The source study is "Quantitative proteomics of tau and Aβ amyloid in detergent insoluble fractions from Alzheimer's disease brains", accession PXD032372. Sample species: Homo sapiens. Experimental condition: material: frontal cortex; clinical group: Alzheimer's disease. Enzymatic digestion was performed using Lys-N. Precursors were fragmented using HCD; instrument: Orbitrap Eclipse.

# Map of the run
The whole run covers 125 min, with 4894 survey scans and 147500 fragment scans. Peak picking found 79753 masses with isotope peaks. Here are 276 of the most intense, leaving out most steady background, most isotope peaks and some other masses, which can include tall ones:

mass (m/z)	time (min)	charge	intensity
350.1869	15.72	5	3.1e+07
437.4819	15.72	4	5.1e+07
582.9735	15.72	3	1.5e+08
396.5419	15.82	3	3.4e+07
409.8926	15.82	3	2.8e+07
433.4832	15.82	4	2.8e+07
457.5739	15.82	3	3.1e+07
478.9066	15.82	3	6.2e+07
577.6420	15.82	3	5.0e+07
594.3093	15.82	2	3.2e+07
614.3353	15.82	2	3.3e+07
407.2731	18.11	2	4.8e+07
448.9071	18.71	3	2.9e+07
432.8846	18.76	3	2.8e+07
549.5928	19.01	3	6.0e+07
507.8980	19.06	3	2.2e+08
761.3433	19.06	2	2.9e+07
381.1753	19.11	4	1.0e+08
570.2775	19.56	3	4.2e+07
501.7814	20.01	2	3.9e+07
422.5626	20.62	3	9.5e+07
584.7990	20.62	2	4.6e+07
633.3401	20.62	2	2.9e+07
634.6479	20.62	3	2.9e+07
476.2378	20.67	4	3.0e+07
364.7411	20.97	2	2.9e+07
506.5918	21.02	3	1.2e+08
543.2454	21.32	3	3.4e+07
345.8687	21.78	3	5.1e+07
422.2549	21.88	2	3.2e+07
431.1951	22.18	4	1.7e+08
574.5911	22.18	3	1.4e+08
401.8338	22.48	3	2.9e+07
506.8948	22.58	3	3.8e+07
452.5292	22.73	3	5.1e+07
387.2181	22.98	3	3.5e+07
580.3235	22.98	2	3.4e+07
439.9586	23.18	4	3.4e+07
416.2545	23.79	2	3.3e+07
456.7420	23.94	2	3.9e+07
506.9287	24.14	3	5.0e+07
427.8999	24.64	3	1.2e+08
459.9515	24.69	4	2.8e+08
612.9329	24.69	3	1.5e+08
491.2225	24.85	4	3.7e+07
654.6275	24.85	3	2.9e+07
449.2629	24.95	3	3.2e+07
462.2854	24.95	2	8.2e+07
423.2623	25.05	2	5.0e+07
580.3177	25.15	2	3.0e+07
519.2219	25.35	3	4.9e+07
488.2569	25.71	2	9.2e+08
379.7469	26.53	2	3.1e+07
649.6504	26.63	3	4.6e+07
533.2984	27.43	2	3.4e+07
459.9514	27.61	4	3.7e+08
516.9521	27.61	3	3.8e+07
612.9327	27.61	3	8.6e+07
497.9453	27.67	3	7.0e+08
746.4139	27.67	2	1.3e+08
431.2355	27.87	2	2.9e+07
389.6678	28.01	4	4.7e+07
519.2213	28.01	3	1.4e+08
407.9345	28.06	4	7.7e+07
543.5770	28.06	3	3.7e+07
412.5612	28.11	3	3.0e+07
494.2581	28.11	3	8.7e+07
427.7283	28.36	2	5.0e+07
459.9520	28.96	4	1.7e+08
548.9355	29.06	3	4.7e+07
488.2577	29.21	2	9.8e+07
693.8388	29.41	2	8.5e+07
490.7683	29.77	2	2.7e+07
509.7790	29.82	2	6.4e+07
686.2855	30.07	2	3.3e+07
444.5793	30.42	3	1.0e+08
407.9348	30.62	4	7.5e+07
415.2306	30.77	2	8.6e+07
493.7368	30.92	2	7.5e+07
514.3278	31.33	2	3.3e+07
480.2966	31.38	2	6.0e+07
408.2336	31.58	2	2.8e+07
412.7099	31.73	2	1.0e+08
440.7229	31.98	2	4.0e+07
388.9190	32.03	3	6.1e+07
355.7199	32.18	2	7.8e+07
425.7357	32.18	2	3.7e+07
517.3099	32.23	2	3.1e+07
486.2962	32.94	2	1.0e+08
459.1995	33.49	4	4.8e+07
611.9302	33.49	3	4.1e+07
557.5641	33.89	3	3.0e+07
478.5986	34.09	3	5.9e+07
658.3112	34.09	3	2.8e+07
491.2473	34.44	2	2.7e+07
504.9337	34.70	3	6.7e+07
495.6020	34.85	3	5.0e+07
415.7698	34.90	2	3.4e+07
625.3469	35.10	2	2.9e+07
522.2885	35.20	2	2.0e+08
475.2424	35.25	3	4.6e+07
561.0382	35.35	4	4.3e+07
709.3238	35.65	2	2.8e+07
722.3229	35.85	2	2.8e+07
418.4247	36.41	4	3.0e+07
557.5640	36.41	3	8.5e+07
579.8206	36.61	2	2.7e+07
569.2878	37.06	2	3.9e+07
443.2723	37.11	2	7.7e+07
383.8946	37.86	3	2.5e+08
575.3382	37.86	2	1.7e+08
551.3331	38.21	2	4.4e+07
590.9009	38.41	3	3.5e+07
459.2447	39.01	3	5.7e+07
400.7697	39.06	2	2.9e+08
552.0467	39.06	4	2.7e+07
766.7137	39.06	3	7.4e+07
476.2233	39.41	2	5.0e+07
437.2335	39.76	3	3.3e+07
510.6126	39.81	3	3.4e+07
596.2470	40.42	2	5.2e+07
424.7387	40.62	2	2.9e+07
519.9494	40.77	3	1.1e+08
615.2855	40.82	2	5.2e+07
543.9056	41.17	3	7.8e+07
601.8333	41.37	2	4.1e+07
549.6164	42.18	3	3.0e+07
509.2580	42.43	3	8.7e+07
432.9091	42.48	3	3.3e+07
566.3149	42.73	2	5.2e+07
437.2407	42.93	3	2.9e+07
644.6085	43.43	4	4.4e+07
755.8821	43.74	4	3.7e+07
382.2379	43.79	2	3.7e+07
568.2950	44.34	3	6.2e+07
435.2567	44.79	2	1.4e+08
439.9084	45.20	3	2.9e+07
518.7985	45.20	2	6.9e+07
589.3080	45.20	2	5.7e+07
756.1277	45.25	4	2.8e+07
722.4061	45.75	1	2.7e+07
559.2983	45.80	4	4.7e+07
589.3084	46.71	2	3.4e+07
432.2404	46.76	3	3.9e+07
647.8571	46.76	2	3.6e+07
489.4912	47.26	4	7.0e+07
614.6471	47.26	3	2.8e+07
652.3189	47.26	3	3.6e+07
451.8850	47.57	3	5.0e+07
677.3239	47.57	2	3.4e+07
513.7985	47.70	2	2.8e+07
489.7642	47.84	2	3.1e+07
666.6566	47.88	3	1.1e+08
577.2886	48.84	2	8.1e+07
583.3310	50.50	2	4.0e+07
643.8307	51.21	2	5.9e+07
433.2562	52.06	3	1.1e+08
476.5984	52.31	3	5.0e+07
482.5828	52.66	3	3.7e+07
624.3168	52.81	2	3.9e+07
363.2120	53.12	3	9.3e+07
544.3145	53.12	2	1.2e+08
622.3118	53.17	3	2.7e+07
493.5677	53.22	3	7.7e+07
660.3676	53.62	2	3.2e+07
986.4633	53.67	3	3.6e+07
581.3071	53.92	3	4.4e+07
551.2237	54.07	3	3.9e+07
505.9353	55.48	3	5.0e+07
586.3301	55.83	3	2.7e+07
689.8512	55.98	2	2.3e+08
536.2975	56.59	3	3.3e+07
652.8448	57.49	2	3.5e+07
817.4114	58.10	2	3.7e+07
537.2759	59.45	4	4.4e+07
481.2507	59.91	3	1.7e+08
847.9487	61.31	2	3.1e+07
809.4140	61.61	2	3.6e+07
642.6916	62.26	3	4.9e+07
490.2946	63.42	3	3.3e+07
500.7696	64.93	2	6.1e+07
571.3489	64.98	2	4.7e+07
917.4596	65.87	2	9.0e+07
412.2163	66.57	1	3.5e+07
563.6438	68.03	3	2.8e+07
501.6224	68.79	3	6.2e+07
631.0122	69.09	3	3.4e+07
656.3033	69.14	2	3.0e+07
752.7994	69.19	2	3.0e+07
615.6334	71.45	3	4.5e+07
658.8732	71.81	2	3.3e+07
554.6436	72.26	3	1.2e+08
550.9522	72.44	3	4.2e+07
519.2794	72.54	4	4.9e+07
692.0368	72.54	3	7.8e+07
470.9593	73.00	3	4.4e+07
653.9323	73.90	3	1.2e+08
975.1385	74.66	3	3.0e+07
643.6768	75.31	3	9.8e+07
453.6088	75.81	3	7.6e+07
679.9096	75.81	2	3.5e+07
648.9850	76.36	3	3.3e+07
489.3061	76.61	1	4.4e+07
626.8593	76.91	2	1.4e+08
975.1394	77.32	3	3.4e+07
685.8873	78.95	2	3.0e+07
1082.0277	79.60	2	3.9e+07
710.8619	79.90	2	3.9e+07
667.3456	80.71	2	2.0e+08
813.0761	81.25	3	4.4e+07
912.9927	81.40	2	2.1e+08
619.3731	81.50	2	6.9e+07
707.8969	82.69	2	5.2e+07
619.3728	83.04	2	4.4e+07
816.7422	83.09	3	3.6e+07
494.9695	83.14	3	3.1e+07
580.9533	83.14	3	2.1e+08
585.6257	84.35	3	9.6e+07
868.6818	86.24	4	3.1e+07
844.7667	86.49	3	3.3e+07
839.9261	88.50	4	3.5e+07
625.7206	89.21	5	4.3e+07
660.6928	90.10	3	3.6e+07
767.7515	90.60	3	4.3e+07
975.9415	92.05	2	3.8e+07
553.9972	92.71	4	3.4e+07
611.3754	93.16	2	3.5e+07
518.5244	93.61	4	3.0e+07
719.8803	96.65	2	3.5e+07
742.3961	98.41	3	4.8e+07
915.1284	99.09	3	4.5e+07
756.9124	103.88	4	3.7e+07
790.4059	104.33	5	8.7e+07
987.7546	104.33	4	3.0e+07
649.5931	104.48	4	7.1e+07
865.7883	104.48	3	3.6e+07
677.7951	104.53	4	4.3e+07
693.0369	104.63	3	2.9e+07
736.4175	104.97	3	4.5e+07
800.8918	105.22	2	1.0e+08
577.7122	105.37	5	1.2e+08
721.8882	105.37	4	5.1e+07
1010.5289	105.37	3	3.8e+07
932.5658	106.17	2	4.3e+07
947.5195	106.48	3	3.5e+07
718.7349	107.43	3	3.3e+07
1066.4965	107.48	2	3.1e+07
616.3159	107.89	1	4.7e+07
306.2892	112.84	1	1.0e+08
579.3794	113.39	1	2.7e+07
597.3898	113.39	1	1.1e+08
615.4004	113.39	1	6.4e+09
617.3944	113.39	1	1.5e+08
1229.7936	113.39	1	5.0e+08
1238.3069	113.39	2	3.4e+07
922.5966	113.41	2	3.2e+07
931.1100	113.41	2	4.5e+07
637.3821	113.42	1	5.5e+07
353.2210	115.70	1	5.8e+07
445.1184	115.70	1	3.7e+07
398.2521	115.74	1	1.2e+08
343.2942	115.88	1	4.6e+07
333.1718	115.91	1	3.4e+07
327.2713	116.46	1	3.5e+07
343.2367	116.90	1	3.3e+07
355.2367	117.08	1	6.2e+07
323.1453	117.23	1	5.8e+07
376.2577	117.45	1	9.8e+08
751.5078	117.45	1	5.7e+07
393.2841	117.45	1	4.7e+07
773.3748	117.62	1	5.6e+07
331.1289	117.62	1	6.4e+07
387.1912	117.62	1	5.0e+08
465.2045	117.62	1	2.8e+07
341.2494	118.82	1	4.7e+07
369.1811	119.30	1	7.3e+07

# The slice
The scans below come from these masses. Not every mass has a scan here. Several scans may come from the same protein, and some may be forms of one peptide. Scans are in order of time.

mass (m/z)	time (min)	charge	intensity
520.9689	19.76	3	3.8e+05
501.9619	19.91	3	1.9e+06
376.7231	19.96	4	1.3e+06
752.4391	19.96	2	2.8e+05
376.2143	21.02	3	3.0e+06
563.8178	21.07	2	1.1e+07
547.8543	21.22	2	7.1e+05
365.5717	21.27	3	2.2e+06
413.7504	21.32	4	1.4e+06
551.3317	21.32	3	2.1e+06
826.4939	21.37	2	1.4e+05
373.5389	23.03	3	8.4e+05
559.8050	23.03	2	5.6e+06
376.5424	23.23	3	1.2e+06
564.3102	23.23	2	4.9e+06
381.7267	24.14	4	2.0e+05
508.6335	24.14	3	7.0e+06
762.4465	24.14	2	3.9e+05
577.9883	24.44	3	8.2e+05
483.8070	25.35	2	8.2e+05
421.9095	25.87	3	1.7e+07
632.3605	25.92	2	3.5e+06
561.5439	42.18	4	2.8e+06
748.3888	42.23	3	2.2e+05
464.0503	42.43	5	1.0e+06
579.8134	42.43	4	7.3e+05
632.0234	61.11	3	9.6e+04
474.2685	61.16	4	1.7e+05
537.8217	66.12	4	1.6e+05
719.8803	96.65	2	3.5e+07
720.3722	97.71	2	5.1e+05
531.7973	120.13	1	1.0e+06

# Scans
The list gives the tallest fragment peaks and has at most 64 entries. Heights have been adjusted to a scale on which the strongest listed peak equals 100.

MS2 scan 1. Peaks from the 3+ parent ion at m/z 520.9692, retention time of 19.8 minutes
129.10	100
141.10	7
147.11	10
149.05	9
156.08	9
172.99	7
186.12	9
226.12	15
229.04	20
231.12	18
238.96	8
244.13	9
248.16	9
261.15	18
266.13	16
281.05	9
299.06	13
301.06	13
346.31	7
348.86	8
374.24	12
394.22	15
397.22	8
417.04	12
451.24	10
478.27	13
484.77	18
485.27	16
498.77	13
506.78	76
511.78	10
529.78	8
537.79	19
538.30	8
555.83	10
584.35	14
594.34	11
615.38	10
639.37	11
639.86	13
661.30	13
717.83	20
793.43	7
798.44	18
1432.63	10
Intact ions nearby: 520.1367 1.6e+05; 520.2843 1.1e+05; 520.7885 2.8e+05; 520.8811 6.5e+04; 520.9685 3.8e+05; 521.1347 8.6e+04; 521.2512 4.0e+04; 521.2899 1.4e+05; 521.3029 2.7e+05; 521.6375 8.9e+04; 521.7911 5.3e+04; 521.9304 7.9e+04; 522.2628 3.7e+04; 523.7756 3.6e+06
Best match: K(+57.02)HQPGGGKVQIINK
Certainty: 0.15
Not ruled out: KHQPGGGK(+57.02)VQIINK (0.10); (+57.02)-KHQPGGGKVQIINK (0.05); KH(+57.02)QPGGGKVQIINK (0.05); another sequence or form (0.65)
Interpreted peaks for the leading candidate: 129.10 (y1-H2O), 147.11 (y1), 244.13 (y2-NH3), 261.15 (y2), 374.24 (y3), 451.24 (b3), 537.79 (b10²⁺), 555.83 (y11²⁺), 594.34 (b11²⁺), 615.38 (y5)

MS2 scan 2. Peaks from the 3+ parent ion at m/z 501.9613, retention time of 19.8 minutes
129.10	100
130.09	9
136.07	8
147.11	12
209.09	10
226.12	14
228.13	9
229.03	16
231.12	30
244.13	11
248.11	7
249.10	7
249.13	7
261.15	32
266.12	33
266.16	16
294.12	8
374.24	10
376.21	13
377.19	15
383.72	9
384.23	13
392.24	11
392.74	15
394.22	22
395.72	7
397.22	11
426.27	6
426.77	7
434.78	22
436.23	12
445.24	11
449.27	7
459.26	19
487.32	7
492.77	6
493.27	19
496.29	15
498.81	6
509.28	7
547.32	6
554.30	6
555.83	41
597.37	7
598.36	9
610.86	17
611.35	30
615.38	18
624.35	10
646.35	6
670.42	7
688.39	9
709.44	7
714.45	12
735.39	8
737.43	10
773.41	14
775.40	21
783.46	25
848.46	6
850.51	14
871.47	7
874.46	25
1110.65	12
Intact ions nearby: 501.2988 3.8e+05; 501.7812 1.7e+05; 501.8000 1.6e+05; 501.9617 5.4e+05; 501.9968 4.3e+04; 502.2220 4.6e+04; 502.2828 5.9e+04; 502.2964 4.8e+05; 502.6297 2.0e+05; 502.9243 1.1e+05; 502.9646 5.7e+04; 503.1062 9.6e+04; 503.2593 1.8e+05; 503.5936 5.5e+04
Best match: KHQPGGGKVQIINK
Certainty: 0.99
Interpreted peaks: 129.10 (y1-H2O), 130.09 (y1-NH3), 147.11 (y1), 244.13 (y2-NH3), 249.13 (b2-NH3), 261.15 (y2), 266.16 (b2), 374.24 (y3), 376.21 (b3-H2O), 377.19 (b3-NH3), 394.22 (b3), 395.72 (b8²⁺), 397.22 (PGGGK internal), 445.24 (b9²⁺), 459.26 (y13³⁺), 487.32 (y4), 496.29 (precursor-NH3³⁺), 509.28 (b10²⁺), 547.32 (y11-NH3²⁺), 555.83 (y11²⁺), 598.36 (y5-NH3), 611.35 (y12-NH3²⁺), 615.38 (y5), 688.39 (y13²⁺), 714.45 (y6), 773.41 (b8-NH3), 1110.65 (y11)

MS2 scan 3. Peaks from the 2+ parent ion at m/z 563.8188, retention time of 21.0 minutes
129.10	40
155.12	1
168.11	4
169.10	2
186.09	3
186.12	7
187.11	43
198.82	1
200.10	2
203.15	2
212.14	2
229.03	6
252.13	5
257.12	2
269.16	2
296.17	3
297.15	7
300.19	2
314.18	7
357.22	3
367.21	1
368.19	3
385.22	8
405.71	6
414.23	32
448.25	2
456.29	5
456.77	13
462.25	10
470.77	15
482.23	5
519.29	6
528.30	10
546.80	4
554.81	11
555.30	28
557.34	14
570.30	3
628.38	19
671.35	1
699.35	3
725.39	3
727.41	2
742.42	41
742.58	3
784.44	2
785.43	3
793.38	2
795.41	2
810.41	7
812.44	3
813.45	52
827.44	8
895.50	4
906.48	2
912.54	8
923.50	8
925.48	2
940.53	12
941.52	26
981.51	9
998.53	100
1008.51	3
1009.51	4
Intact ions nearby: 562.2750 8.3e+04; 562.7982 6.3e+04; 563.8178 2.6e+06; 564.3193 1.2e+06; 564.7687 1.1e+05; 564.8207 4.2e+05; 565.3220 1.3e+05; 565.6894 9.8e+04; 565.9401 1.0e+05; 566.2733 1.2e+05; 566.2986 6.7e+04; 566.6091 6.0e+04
Best match: KGQANATRIPA
Certainty: 0.99
Interpreted peaks: 168.11 (b2-H2O), 169.10 (b2-NH3), 186.09 (GQ internal), 186.12 (b2), 187.11 (y2), 200.10 (QA internal), 257.12 (GQA internal), 296.17 (b3-H2O), 297.15 (b3-NH3), 300.19 (y3), 314.18 (b3), 357.22 (a4), 367.21 (b4-H2O), 368.19 (b4-NH3), 385.22 (b4), 405.71 (b8-NH3²⁺), 414.23 (b8²⁺), 456.29 (y4), 462.25 (b9-NH3²⁺), 470.77 (b9²⁺), 482.23 (b5-NH3), 519.29 (b10²⁺), 554.81 (precursor-H2O²⁺), 555.30 (precursor-NH3²⁺), 557.34 (y5), 570.30 (b6), 628.38 (y6), 671.35 (b7), 725.39 (y7-NH3), 742.42 (y7), 813.45 (y8), 827.44 (b8), 912.54 (a9), 923.50 (b9-NH3), 940.53 (b9), 941.52 (y9), 981.51 (y10-NH3), 998.53 (y10)

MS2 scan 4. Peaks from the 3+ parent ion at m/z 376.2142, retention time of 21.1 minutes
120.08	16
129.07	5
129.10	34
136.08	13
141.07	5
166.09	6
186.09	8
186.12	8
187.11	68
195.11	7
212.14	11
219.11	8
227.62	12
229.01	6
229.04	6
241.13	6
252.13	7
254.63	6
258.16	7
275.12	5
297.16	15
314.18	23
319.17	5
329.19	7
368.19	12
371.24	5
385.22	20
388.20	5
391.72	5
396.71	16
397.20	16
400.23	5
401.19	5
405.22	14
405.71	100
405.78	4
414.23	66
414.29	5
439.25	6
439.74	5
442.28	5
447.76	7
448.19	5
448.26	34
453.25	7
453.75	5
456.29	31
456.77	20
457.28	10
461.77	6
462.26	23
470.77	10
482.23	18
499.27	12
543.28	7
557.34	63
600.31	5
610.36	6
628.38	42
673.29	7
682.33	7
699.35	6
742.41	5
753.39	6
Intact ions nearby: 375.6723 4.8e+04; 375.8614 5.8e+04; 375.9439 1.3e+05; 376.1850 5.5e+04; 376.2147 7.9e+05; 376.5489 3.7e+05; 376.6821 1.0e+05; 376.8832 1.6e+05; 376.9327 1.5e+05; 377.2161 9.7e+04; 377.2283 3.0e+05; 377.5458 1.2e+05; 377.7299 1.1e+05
Same neutral mass as scan 3, in a different charge state and at about the same time. The peaks in common include scan 3's b4, b8²⁺, b9²⁺, y2, y4, y5, y6 and y7.
Best match: KGQANATRIPA
Certainty: 0.99
Interpreted peaks: 186.09 (GQ internal), 186.12 (b2), 187.11 (y2), 241.13 (b5-H2O²⁺), 258.16 (TR internal), 297.16 (b3-NH3), 314.18 (b3), 329.19 (ATR internal), 368.19 (b4-NH3), 371.24 (TRI internal), 385.22 (b4), 405.22 (b8-H2O²⁺), 405.71 (b8-NH3²⁺), 414.23 (b8²⁺), 442.28 (ATRI internal), 456.29 (y4), 461.77 (b9-H2O²⁺), 462.26 (b9-NH3²⁺), 470.77 (b9²⁺), 482.23 (b5-NH3), 557.34 (y5), 610.36 (y6-H2O), 628.38 (y6), 742.41 (y7)

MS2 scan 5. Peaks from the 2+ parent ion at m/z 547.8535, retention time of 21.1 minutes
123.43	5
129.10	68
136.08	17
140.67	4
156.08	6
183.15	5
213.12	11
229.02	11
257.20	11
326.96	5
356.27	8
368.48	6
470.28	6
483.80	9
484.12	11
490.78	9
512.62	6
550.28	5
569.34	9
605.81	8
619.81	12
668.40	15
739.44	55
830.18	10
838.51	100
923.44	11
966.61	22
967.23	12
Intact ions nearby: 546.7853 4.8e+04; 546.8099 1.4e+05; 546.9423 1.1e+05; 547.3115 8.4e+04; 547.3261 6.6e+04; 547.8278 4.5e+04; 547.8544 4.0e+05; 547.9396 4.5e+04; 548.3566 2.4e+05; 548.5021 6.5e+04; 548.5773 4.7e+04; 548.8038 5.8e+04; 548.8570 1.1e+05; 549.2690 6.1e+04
Best match: KKVAVVRTPP
Certainty: 0.99
Interpreted peaks: 213.12 (y2), 257.20 (b2), 356.27 (b3), 470.28 (y4), 483.80 (y9²⁺), 569.34 (y5), 668.40 (y6), 739.44 (y7), 838.51 (y8), 966.61 (y9)

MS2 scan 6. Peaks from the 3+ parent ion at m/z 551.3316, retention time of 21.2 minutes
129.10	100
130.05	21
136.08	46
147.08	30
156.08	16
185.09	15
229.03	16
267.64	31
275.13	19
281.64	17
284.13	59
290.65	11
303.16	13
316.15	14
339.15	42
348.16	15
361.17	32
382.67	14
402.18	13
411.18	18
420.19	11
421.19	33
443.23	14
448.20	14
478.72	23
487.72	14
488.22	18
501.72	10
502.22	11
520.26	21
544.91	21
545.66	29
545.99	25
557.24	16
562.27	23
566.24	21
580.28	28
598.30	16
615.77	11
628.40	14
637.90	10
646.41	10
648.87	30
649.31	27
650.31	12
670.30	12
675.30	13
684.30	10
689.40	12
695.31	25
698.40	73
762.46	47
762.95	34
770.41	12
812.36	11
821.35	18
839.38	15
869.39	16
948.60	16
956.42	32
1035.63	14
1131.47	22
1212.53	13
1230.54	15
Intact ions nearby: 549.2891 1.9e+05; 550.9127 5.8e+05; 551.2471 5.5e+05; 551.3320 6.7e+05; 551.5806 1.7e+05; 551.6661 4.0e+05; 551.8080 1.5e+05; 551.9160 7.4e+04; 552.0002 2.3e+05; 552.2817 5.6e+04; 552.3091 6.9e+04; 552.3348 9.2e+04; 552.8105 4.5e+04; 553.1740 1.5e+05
Best match: KKVAVVRTPPKSPSSA
Certainty: 0.90
Interpreted peaks: 129.10 (b2²⁺), 361.17 (y4), 448.20 (y5), 545.66 (precursor-NH3³⁺), 637.90 (b12-NH3²⁺), 646.41 (b12²⁺), 648.87 (y13²⁺), 689.40 (y14-H2O²⁺), 698.40 (y14²⁺), 762.46 (y15²⁺), 770.41 (y8)

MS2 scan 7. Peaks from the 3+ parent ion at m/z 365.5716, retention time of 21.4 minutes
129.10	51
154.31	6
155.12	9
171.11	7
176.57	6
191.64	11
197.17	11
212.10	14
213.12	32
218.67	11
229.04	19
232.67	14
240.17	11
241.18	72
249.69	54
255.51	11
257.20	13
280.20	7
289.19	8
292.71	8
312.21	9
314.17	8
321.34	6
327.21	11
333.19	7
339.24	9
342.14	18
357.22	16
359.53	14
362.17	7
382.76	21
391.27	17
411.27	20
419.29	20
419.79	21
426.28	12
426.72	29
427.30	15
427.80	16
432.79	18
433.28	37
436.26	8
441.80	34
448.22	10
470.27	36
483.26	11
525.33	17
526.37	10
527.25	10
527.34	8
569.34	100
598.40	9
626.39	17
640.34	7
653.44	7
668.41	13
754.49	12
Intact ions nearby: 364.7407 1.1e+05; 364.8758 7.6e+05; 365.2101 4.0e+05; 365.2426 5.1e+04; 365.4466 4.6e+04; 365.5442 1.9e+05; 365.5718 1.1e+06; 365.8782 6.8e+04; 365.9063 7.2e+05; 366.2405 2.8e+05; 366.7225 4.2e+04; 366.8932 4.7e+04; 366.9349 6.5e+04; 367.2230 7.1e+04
Same neutral mass as scan 5, at another charge and at about the same time. Recurring here: scan 5's b2, y2, y4, y5 and y6.
Best match: KKVAVVRTPP
Certainty: 0.99
Interpreted peaks: 129.10 (b2²⁺), 171.11 (VA internal), 213.12 (y2), 240.17 (b2-NH3), 257.20 (b2), 314.17 (y3), 339.24 (b3-NH3), 357.22 (VRT internal), 382.76 (b7-NH3²⁺), 391.27 (b7²⁺), 426.28 (AVVR internal), 427.30 (b4), 432.79 (b8-H2O²⁺), 433.28 (b8-NH3²⁺), 441.80 (b8²⁺), 470.27 (y4), 526.37 (b5), 569.34 (y5), 668.41 (y6)

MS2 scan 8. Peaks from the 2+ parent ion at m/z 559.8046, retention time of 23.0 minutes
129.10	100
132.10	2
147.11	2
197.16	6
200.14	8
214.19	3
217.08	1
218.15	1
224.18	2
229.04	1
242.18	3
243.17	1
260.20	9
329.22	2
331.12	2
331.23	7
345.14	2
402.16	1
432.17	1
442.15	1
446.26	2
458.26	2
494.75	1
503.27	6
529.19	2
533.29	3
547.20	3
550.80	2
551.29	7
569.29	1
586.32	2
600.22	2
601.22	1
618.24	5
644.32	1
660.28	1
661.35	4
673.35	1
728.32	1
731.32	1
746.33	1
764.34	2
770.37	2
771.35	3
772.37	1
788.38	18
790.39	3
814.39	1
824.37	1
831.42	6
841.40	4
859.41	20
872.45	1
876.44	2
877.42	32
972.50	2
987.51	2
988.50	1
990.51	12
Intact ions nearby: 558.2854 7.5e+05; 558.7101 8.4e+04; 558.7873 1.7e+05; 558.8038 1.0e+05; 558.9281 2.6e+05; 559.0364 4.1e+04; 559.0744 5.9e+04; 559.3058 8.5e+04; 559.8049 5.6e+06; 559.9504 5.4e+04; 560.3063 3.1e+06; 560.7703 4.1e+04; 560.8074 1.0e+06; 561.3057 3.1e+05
Best match: KISEQSDAKL
Certainty: 0.99
Interpreted peaks: 132.10 (y1), 200.14 (AK internal), 214.19 (a2), 217.08 (SE internal), 224.18 (b2-H2O), 242.18 (b2), 243.17 (y2-NH3), 260.20 (y2), 329.22 (b3), 331.12 (QSD internal), 331.23 (y3), 345.14 (SEQ internal), 432.17 (SEQS internal), 446.26 (y4), 458.26 (b4), 533.29 (y5), 550.80 (precursor-H2O²⁺), 551.29 (precursor-NH3²⁺), 569.29 (b5-NH3), 586.32 (b5), 644.32 (y6-NH3), 661.35 (y6), 673.35 (b6), 770.37 (b7-H2O), 771.35 (b7-NH3), 788.38 (b7), 790.39 (y7), 831.42 (a8), 841.40 (b8-H2O), 859.41 (b8), 877.42 (y8), 972.50 (y9-H2O), 987.51 (b9), 990.51 (y9)

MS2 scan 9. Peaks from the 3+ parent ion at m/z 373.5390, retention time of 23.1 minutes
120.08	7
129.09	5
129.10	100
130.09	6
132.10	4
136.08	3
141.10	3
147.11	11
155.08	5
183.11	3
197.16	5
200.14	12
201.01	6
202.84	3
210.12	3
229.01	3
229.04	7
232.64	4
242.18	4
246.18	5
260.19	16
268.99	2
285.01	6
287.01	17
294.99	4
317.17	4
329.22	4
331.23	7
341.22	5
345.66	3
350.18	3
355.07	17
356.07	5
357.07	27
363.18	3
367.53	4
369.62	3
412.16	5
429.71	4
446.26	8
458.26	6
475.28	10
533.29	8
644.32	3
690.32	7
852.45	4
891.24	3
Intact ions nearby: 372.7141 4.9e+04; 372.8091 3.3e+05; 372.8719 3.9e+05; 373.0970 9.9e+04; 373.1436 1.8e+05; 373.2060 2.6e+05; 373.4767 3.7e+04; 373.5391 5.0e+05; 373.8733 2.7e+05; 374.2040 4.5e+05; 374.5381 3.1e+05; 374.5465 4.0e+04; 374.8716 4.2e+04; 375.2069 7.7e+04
Same neutral mass as scan 8, in a different charge state and at about the same time. Recurring here: scan 8's b2, b3, b4, y1, y2, y3, y4 and y5.
Best match: KISEQSDAKL
Certainty: 0.99
Interpreted peaks: 132.10 (y1), 242.18 (b2), 260.19 (y2), 329.22 (b3), 331.23 (y3), 367.53 (precursor-H2O³⁺), 446.26 (y4), 458.26 (b4), 533.29 (y5), 644.32 (y6-NH3)

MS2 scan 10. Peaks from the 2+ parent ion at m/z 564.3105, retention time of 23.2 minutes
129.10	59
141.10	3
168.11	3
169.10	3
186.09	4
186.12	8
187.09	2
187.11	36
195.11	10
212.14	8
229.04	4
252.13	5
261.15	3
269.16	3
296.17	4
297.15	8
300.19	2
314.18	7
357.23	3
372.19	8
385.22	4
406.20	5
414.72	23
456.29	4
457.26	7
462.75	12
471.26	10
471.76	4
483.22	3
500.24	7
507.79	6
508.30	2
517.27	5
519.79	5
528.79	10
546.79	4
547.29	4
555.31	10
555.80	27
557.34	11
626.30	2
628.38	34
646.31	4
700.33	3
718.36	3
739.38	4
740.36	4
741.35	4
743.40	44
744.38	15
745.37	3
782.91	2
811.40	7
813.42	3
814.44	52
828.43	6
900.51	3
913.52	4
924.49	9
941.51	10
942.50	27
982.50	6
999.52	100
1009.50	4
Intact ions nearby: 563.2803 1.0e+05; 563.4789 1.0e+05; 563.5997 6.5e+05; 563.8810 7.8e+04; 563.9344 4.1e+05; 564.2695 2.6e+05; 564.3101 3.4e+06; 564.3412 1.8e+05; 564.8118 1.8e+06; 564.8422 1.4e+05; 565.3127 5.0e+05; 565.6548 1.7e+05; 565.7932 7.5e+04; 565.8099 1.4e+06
Against scan 3, the neutral mass is about 0.98 Da heavier. Recurring here: that scan's b2, b3, b4, y2, y3, y4, y5 and y6. Shifted by that mass, divided by the ion's charge: that scan's b8 to 828.43, b8²⁺ to 414.72, b9 to 941.51, b9²⁺ to 471.26, b10²⁺ to 519.79.
Best match: KGQAN(+0.98)ATRIPA
Certainty: 0.99
Interpreted peaks: 168.11 (b2-H2O), 169.10 (b2-NH3), 186.09 (GQ internal), 186.12 (b2), 187.11 (y2), 296.17 (b3-H2O), 297.15 (b3-NH3), 300.19 (y3), 314.18 (b3), 385.22 (b4), 406.20 (b8-NH3²⁺), 414.72 (b8²⁺), 456.29 (y4), 462.75 (b9-NH3²⁺), 471.26 (b9²⁺), 471.76 (y9²⁺), 483.22 (b5-NH3), 500.24 (b5), 519.79 (b10²⁺), 555.31 (precursor-H2O²⁺), 555.80 (precursor-NH3²⁺), 557.34 (y5), 628.38 (y6), 743.40 (y7), 811.40 (b8-NH3), 814.44 (y8), 828.43 (b8), 924.49 (b9-NH3), 941.51 (b9), 942.50 (y9), 982.50 (y10-NH3), 999.52 (y10)

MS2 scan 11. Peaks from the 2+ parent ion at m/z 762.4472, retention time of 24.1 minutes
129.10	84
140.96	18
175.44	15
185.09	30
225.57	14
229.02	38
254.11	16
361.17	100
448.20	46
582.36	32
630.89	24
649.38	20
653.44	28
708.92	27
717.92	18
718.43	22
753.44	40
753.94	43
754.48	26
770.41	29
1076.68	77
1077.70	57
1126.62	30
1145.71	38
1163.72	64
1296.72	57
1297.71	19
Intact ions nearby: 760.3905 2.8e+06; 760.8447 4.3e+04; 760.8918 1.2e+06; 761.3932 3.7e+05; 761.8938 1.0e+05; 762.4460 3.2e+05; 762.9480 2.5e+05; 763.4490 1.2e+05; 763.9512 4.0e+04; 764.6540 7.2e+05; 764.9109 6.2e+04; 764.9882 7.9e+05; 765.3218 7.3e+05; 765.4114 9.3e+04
Relative to scan 6, the neutral mass is about 128.09 Da lighter. The peaks in common include that scan's y4, y5 and y8. Moved by the same mass, divided by the ion's charge: scan 6's b12²⁺ to 582.36 (b11²⁺ here).
Best match: KVAVVRTPPKSPSSA
Certainty: 0.99
Interpreted peaks: 185.09 (SP internal), 361.17 (y4), 448.20 (y5), 582.36 (b11²⁺), 630.89 (b12²⁺), 653.44 (b6), 708.92 (b14-H2O²⁺), 717.92 (b14²⁺), 753.44 (precursor-H2O²⁺), 753.94 (precursor-NH3²⁺), 770.41 (y8), 1076.68 (b10), 1126.62 (y11), 1145.71 (b11-H2O), 1163.72 (b11), 1296.72 (y13)

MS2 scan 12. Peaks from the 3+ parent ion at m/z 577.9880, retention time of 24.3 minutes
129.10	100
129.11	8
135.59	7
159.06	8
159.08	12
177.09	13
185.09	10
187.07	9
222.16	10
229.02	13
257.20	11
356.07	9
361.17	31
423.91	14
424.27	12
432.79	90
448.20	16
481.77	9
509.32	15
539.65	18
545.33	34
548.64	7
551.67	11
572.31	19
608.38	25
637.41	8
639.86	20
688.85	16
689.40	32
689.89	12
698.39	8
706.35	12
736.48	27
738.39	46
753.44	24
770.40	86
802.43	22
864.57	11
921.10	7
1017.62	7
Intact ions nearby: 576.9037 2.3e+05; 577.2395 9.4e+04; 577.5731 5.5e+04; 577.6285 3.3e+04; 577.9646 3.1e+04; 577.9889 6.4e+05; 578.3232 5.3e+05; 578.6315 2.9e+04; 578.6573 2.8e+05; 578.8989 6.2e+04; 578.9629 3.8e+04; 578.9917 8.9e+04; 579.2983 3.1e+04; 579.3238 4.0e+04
Relative to scan 6, the neutral mass is about 79.97 Da heavier. The peaks in common include scan 6's b2²⁺, y4, y5 and y8. Shifted by that mass, divided by the ion's charge: scan 6's y13²⁺ to 688.85, y14²⁺ to 738.39, y15²⁺ to 802.43.
Best match: KKVAVVRT(+79.97)PPKSPSSA
Certainty: 0.75
Not ruled out: another sequence or form (0.25)
Interpreted peaks: 129.10 (b2²⁺), 129.11 (imm. R), 159.08 (y2-H2O), 177.09 (y2), 185.09 (SP internal), 257.20 (b2), 361.17 (y4), 432.79 (b8-H3PO4²⁺), 448.20 (y5), 481.77 (b8²⁺), 545.33 (precursor-H3PO4³⁺), 572.31 (precursor-NH3³⁺), 637.41 (b12-H3PO4²⁺), 639.86 (y13-H3PO4²⁺), 688.85 (y13²⁺), 689.40 (y14-H3PO4²⁺), 738.39 (y14²⁺), 753.44 (y15-H3PO4²⁺), 770.40 (y8), 802.43 (y15²⁺), 864.57 (b8-H3PO4)

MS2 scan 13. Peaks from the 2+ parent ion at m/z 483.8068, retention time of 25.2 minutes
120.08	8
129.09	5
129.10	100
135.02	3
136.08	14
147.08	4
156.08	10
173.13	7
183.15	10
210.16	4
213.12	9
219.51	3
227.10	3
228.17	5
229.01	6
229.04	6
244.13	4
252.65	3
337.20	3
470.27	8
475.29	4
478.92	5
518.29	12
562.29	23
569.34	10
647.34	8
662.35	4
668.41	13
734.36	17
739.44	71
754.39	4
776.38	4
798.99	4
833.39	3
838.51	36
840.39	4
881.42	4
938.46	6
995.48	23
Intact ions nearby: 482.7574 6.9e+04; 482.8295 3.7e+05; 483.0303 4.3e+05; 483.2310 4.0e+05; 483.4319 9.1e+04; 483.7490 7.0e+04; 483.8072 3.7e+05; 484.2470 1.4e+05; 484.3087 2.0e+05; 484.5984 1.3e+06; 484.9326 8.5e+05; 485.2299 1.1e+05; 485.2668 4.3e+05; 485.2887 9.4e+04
Against scan 5, this peptide measures about 128.09 Da lighter. Shared peaks include scan 5's y2, y4, y5, y6, y7 and y8. Moved by the same mass: that scan's b3 to 228.17 (b2 here).
Best match: KVAVVRTPP
Certainty: 0.99
Interpreted peaks: 210.16 (b2-H2O), 213.12 (y2), 228.17 (b2), 470.27 (y4), 475.29 (precursor-NH3²⁺), 569.34 (y5), 668.41 (y6), 739.44 (y7), 838.51 (y8)
Probable second peptide in the scan: KTVKGGFSETRIE (3+, m/z 484.60): 518.29 (y4), 647.34 (y5), 734.36 (y6), 938.46 (y8), 995.48 (y9)

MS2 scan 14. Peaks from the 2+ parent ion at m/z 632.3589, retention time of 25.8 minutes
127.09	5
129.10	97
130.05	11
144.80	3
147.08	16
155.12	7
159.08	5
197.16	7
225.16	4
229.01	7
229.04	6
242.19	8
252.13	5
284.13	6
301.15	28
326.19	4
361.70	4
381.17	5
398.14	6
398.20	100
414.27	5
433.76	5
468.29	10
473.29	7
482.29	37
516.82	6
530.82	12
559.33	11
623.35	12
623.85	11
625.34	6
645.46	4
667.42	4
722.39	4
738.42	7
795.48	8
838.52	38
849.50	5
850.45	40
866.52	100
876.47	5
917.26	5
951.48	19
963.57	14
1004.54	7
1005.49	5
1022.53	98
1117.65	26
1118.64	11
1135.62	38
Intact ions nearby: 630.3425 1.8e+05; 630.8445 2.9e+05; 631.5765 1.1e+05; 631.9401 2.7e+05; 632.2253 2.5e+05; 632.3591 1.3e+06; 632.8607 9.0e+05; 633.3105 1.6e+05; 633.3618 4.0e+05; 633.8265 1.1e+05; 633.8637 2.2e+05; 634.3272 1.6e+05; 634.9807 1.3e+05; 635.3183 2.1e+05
Best match: KIATPRGAAPPGQ
Certainty: 0.99
Interpreted peaks: 130.05 (y1-NH3), 147.08 (y1), 225.16 (b2-NH3), 242.19 (b2), 252.13 (PPG internal), 301.15 (y3), 398.20 (y4), 414.27 (b4), 433.76 (b9²⁺), 473.29 (b10-H2O²⁺), 482.29 (b10²⁺), 530.82 (b11²⁺), 559.33 (b12²⁺), 623.35 (precursor-H2O²⁺), 623.85 (precursor-NH3²⁺), 667.42 (b6), 795.48 (b8), 838.52 (a9), 849.50 (b9-NH3), 850.45 (y9), 866.52 (b9), 963.57 (b10), 1022.53 (y11), 1117.65 (b12), 1135.62 (y12)

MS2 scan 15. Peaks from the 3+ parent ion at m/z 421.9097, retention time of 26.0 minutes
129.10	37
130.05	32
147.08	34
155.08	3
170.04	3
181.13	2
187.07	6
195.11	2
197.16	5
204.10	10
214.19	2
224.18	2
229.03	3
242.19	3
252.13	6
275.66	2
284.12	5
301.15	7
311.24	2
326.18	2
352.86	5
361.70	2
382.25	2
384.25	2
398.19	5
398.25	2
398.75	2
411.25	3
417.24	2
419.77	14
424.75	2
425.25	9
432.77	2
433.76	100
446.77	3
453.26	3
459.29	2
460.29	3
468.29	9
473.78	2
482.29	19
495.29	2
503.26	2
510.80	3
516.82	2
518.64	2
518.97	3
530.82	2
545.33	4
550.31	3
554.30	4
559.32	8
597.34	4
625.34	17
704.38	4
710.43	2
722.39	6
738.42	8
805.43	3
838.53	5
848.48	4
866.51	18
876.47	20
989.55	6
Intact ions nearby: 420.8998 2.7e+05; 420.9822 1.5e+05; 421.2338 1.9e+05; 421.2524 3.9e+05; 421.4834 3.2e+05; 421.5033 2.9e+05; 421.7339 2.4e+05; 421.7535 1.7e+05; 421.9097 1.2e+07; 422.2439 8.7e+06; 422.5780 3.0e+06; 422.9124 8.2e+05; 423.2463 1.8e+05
The same neutral mass as scan 14, in a different charge state and at about the same time. Shared peaks include scan 14's b2, b9, b9²⁺, b10²⁺, b11²⁺, b12²⁺, y1 and y3.
Best match: KIATPRGAAPPGQ
Certainty: 0.90
Interpreted peaks: 130.05 (y1-NH3), 147.08 (y1), 155.08 (PG internal), 187.07 (y2-NH3), 195.11 (PP internal), 204.10 (y2), 214.19 (a2), 224.18 (b2-H2O), 242.19 (b2), 252.13 (PPG internal), 284.12 (y3-NH3), 301.15 (y3), 424.75 (b9-H2O²⁺), 425.25 (b9-NH3²⁺), 433.76 (b9²⁺), 453.26 (PRGAA internal), 473.78 (b10-NH3²⁺), 482.29 (b10²⁺), 530.82 (b11²⁺), 550.31 (PRGAAP internal), 559.32 (b12²⁺), 838.53 (a9), 866.51 (b9)

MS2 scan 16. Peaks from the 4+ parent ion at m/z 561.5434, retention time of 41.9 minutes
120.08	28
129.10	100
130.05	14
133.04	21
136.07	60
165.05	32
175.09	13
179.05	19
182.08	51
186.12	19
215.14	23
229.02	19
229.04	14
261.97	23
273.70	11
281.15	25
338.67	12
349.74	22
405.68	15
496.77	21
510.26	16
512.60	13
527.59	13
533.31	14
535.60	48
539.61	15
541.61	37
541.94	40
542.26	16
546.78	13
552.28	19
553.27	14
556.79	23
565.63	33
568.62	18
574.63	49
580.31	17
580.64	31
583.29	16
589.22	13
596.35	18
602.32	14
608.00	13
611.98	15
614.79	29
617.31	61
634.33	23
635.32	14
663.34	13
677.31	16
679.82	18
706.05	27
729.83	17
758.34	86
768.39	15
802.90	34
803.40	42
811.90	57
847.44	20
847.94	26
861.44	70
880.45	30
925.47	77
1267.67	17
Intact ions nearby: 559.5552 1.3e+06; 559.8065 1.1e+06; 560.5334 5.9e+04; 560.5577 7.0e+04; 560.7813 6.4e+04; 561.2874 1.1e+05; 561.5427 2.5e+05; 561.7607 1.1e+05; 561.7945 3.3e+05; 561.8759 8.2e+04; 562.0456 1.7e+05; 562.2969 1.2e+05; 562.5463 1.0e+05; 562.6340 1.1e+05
Best match: KC(+57.02)GSKDNIKHVPGGGSVQIVY
Certainty: 0.90
Interpreted peaks: 133.04 (imm. C(cam)), 136.07 (imm. Y), 182.08 (y1), 281.15 (y2), 512.60 (b15³⁺), 541.61 (b16³⁺), 541.94 (b16³⁺+i), 574.63 (b17³⁺), 617.31 (b18³⁺), 634.33 (b11²⁺), 768.39 (b15²⁺), 802.90 (b16-H2O²⁺), 803.40 (b16-NH3²⁺), 811.90 (b16²⁺), 861.44 (b17²⁺), 925.47 (b18²⁺), 1267.67 (b11)

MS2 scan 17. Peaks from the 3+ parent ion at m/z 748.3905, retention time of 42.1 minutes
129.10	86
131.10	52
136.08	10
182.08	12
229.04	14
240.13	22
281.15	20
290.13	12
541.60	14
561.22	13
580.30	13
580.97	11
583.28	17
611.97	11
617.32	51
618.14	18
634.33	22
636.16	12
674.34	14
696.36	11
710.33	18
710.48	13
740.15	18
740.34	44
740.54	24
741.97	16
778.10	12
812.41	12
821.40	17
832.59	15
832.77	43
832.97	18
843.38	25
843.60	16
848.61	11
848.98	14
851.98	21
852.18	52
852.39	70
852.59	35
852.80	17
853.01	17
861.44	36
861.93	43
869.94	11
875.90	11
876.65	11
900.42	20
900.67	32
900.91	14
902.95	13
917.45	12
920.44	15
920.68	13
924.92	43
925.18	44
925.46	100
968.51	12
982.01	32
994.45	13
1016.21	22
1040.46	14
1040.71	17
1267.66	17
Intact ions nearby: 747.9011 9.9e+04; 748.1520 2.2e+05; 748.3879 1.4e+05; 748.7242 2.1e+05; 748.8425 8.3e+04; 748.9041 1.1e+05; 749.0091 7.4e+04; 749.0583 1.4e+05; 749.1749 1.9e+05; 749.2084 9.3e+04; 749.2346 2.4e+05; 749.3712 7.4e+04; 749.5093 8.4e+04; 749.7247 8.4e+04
The same neutral mass as scan 16, at another charge and at about the same time. The peaks in common include scan 16's b11, b11²⁺, b17²⁺, b18²⁺, y1 and y2.
Best match: KC(+57.02)GSKDNIKHVPGGGSVQIVY
Certainty: 0.90
Interpreted peaks: 136.08 (imm. Y), 182.08 (y1), 281.15 (y2), 634.33 (b11²⁺), 674.34 (b12-NH3²⁺), 861.44 (b17²⁺), 925.46 (b18²⁺), 982.01 (b19²⁺), 1267.66 (b11)

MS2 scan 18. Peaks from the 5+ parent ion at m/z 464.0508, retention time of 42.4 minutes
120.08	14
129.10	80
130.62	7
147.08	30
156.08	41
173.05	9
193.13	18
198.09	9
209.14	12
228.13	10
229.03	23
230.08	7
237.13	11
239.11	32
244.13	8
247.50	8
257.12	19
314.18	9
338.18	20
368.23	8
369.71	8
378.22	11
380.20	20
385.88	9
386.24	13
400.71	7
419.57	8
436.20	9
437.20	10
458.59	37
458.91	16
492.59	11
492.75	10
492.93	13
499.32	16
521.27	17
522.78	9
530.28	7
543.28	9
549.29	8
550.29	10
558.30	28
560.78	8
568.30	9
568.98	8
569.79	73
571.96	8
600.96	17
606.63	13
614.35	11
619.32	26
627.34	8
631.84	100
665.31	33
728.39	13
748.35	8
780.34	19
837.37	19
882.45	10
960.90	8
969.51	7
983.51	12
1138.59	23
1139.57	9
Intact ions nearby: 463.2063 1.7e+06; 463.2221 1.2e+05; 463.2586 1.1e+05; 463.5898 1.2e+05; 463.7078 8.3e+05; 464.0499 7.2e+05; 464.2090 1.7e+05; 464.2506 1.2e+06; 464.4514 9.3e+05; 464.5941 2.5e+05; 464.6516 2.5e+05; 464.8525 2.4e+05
Best match: KIGSLDNITHVPGGGN(+0.98)KKIETH
Certainty: 0.95
Interpreted peaks: 156.08 (y1), 239.11 (y2-H2O), 257.12 (y2), 314.18 (y5²⁺), 338.18 (THV internal), 368.23 (b4-H2O), 369.71 (y6-NH3²⁺), 378.22 (y6²⁺), 380.20 (y11³⁺), 386.24 (b4), 458.91 (y13³⁺), 492.59 (y14³⁺), 492.75 (y9²⁺), 492.93 (y14³⁺+i), 499.32 (b5), 521.27 (y10²⁺), 530.28 (y15³⁺), 560.78 (y11-H2O²⁺), 568.30 (y16³⁺), 569.79 (y11²⁺), 606.63 (y17³⁺), 614.35 (b6), 619.32 (y12²⁺), 627.34 (y5), 728.39 (b7), 1138.59 (y11)

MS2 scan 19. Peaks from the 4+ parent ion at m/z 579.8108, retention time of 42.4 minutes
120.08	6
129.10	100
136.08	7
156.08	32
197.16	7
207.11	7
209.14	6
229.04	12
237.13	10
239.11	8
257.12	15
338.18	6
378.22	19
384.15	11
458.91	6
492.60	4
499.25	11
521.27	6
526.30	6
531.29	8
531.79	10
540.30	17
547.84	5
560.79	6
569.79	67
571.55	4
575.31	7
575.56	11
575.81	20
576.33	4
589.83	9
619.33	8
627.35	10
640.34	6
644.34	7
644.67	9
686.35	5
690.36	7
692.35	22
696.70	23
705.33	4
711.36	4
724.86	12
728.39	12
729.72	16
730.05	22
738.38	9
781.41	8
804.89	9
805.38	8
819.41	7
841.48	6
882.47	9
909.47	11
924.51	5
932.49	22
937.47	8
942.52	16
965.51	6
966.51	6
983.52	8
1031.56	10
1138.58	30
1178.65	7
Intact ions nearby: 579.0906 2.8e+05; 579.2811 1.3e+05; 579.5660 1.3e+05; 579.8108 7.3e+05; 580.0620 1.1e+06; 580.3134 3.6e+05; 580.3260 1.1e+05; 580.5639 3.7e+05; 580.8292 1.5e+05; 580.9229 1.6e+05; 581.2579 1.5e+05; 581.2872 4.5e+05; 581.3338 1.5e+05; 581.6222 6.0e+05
The same neutral mass as scan 18, in a different charge state and at about the same time. Recurring here: scan 18's y5, y6²⁺, y10²⁺, y11, y11²⁺, y12²⁺, y13³⁺ and y14³⁺.
Best match: KIGSLDNITHVPGGGN(+0.98)KKIETH
Certainty: 0.90
Interpreted peaks: 156.08 (y1), 209.14 (HV-CO internal), 237.13 (HV internal), 239.11 (y2-H2O), 257.12 (y2), 338.18 (THV internal), 378.22 (y6²⁺), 384.15 (PGGGN(+0.98) internal), 458.91 (y13³⁺), 492.60 (y14³⁺), 499.25 (y4), 521.27 (y10²⁺), 531.29 (b10-H2O²⁺), 531.79 (b10-NH3²⁺), 540.30 (b10²⁺), 560.79 (y11-H2O²⁺), 569.79 (y11²⁺), 575.31 (precursor-H2O⁴⁺), 575.56 (precursor-NH3⁴⁺), 575.81 (precursor-NH3⁴⁺+i), 589.83 (b11²⁺), 619.33 (y12²⁺), 627.35 (y5), 644.34 (y18³⁺), 644.67 (y18³⁺+i), 692.35 (y20³⁺), 711.36 (b7-NH3), 728.39 (b7), 730.05 (y21³⁺), 738.38 (y14²⁺), 781.41 (b16²⁺), 841.48 (b8), 909.47 (y17²⁺), 924.51 (b9-H2O), 942.52 (b9), 966.51 (y9-H2O), 1138.58 (y11), 1178.65 (b11)

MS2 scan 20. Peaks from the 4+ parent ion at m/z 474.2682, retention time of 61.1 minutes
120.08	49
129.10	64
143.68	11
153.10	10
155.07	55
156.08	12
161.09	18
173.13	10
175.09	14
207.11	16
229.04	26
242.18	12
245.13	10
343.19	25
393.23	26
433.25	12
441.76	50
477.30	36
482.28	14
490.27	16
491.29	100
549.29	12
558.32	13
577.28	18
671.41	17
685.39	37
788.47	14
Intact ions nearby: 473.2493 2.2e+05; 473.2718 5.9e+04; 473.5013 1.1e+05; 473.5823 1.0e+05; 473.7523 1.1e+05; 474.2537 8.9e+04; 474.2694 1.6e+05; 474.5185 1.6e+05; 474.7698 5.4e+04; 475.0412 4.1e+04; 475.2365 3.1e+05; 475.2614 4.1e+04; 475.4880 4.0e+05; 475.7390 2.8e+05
Best match: KSRLQTAPVPMPDLKNV
Certainty: 0.90
Interpreted peaks: 343.19 (y6²⁺), 393.23 (b7²⁺), 433.25 (b8-NH3²⁺), 441.76 (b8²⁺), 482.28 (b9-H2O²⁺), 491.29 (b9²⁺), 685.39 (y6)

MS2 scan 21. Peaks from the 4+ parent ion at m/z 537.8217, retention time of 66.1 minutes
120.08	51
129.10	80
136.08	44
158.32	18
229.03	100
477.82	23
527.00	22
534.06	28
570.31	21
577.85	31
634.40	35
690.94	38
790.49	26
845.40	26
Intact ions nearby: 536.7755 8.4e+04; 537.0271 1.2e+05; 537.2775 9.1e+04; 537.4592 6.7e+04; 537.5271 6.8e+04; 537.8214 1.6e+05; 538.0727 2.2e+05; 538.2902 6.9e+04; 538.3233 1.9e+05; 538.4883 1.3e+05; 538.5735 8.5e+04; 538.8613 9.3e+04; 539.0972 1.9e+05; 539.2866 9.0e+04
Best match: KAQQNPTLLAELRLLRQR
Certainty: 0.90
Interpreted peaks: 477.82 (y7²⁺), 527.00 (y13³⁺), 570.31 (b5), 577.85 (y9²⁺), 634.40 (y10²⁺), 690.94 (y11²⁺)

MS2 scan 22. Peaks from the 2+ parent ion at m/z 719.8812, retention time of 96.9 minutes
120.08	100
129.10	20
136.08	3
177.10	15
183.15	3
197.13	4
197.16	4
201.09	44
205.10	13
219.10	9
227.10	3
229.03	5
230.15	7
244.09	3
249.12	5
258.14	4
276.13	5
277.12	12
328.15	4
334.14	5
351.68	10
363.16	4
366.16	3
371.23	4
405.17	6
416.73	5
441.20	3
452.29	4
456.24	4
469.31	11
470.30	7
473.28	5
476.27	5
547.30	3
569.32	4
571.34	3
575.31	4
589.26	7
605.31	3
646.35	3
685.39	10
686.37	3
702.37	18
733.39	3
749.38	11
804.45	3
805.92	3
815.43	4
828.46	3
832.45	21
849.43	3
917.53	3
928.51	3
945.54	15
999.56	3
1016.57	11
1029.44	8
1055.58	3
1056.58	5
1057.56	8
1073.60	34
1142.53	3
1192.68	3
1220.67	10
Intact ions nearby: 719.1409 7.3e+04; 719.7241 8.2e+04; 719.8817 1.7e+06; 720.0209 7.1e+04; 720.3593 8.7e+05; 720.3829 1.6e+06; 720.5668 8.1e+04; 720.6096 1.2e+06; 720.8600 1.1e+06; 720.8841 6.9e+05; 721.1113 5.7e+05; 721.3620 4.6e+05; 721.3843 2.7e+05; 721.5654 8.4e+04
Best match: KEIVTNFLAGFEA
Certainty: 0.99
Interpreted peaks: 120.08 (imm. F), 177.10 (GF-CO internal), 201.09 (y2-H2O), 205.10 (GF internal), 219.10 (y2), 230.15 (a2), 249.12 (FE-CO internal), 258.14 (b2), 276.13 (AGF internal), 277.12 (FE internal), 334.14 (GFE internal), 363.16 (TNF internal), 366.16 (y3), 371.23 (b3), 405.17 (y4-H2O), 416.73 (b7²⁺), 452.29 (b4-H2O), 470.30 (b4), 473.28 (b8²⁺), 571.34 (b5), 685.39 (b6), 815.43 (b7-NH3), 832.45 (b7), 928.51 (b8-NH3), 945.54 (b8), 1016.57 (b9), 1055.58 (b10-H2O), 1056.58 (b10-NH3), 1073.60 (b10), 1220.67 (b11)

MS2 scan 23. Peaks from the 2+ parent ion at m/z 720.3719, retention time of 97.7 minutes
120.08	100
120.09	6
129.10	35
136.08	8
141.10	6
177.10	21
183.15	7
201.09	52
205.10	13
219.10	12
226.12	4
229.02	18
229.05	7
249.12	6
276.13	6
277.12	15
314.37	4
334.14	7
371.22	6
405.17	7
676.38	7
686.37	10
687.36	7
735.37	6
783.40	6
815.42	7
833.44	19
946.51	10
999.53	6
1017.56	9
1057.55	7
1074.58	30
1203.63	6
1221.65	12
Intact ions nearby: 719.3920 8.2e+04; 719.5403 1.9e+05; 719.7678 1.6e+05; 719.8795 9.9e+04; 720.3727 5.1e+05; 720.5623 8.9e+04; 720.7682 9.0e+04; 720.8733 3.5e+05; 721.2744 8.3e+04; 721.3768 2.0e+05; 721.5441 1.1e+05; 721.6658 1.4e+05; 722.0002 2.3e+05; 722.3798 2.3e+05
Against scan 22, this peptide measures about 0.98 Da heavier. Shared peaks include scan 22's y2. Moved by the same mass: that scan's b6 to 686.37, b7 to 833.44, b9 to 1017.56, b10 to 1074.58, b11 to 1221.65.
Best match: KEIVTN(+0.98)FLAGFEA
Certainty: 0.95
Interpreted peaks: 120.08 (imm. F), 177.10 (GF-CO internal), 201.09 (y2-H2O), 205.10 (GF internal), 219.10 (y2), 249.12 (FE-CO internal), 276.13 (AGF internal), 277.12 (FE internal), 334.14 (GFE internal), 686.37 (b6), 833.44 (b7), 1017.56 (b9), 1057.55 (b10-NH3), 1074.58 (b10), 1221.65 (b11)

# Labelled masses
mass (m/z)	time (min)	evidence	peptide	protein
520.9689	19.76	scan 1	K(+57.02)HQPGGGKVQIINK (only a guess)	MAPT, if the peptide is right
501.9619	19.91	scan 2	KHQPGGGKVQIINK	MAPT
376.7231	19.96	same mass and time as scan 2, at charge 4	KHQPGGGKVQIINK	MAPT
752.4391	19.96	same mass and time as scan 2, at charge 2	KHQPGGGKVQIINK	MAPT
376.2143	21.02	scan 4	KGQANATRIPA	MAPT
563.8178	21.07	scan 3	KGQANATRIPA	MAPT
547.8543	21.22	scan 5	KKVAVVRTPP	MAPT
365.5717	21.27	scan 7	KKVAVVRTPP	MAPT
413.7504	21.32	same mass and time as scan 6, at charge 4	KKVAVVRTPPKSPSSA	MAPT
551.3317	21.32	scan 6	KKVAVVRTPPKSPSSA	MAPT
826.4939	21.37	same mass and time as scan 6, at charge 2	KKVAVVRTPPKSPSSA	MAPT
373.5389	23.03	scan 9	KISEQSDAKL	ATP5F1A
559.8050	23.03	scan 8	KISEQSDAKL	ATP5F1A
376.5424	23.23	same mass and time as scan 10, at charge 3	KGQAN(+0.98)ATRIPA	MAPT
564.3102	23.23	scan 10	KGQAN(+0.98)ATRIPA	MAPT
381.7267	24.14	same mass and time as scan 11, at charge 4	KVAVVRTPPKSPSSA	MAPT
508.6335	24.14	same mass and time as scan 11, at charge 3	KVAVVRTPPKSPSSA	MAPT
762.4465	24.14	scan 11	KVAVVRTPPKSPSSA	MAPT
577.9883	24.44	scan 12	KKVAVVRT(+79.97)PPKSPSSA (uncertain)	MAPT, if the peptide is right
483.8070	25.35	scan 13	KVAVVRTPP	MAPT
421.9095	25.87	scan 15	KIATPRGAAPPGQ	MAPT
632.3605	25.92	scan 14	KIATPRGAAPPGQ	MAPT
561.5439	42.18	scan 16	KC(+57.02)GSKDNIKHVPGGGSVQIVY	MAPT
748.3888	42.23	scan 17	KC(+57.02)GSKDNIKHVPGGGSVQIVY	MAPT
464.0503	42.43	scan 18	KIGSLDNITHVPGGGN(+0.98)KKIETH	MAPT
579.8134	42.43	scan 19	KIGSLDNITHVPGGGN(+0.98)KKIETH	MAPT
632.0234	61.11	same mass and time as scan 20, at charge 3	KSRLQTAPVPMPDLKNV	MAPT
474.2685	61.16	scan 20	KSRLQTAPVPMPDLKNV	MAPT
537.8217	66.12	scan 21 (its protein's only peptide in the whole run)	KAQQNPTLLAELRLLRQR	DTNA (or a close relative) (rests on one peptide)
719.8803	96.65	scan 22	KEIVTNFLAGFEA	ATP5F1A
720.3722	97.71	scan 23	KEIVTN(+0.98)FLAGFEA	ATP5F1A
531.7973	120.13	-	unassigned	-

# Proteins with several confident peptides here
- Scans 2, 3, 4, 5, 6, 7, 10, 11, 13, 14, 15, 16, 17, 18, 19 and 20: 10 peptides of Microtubule-associated protein tau (MAPT, P10636). These scans cover residues 467-490, 541-573, 584-597, 607-627 and 670-691 of its 758 residues. Scans 1 and 12 may belong here too.
- Scans 8, 9, 22 and 23: 2 peptides of ATP synthase F(1) complex subunit alpha, mitochondrial (ATP5F1A, P25705). These scans cover residues 531-553 of its 553 residues.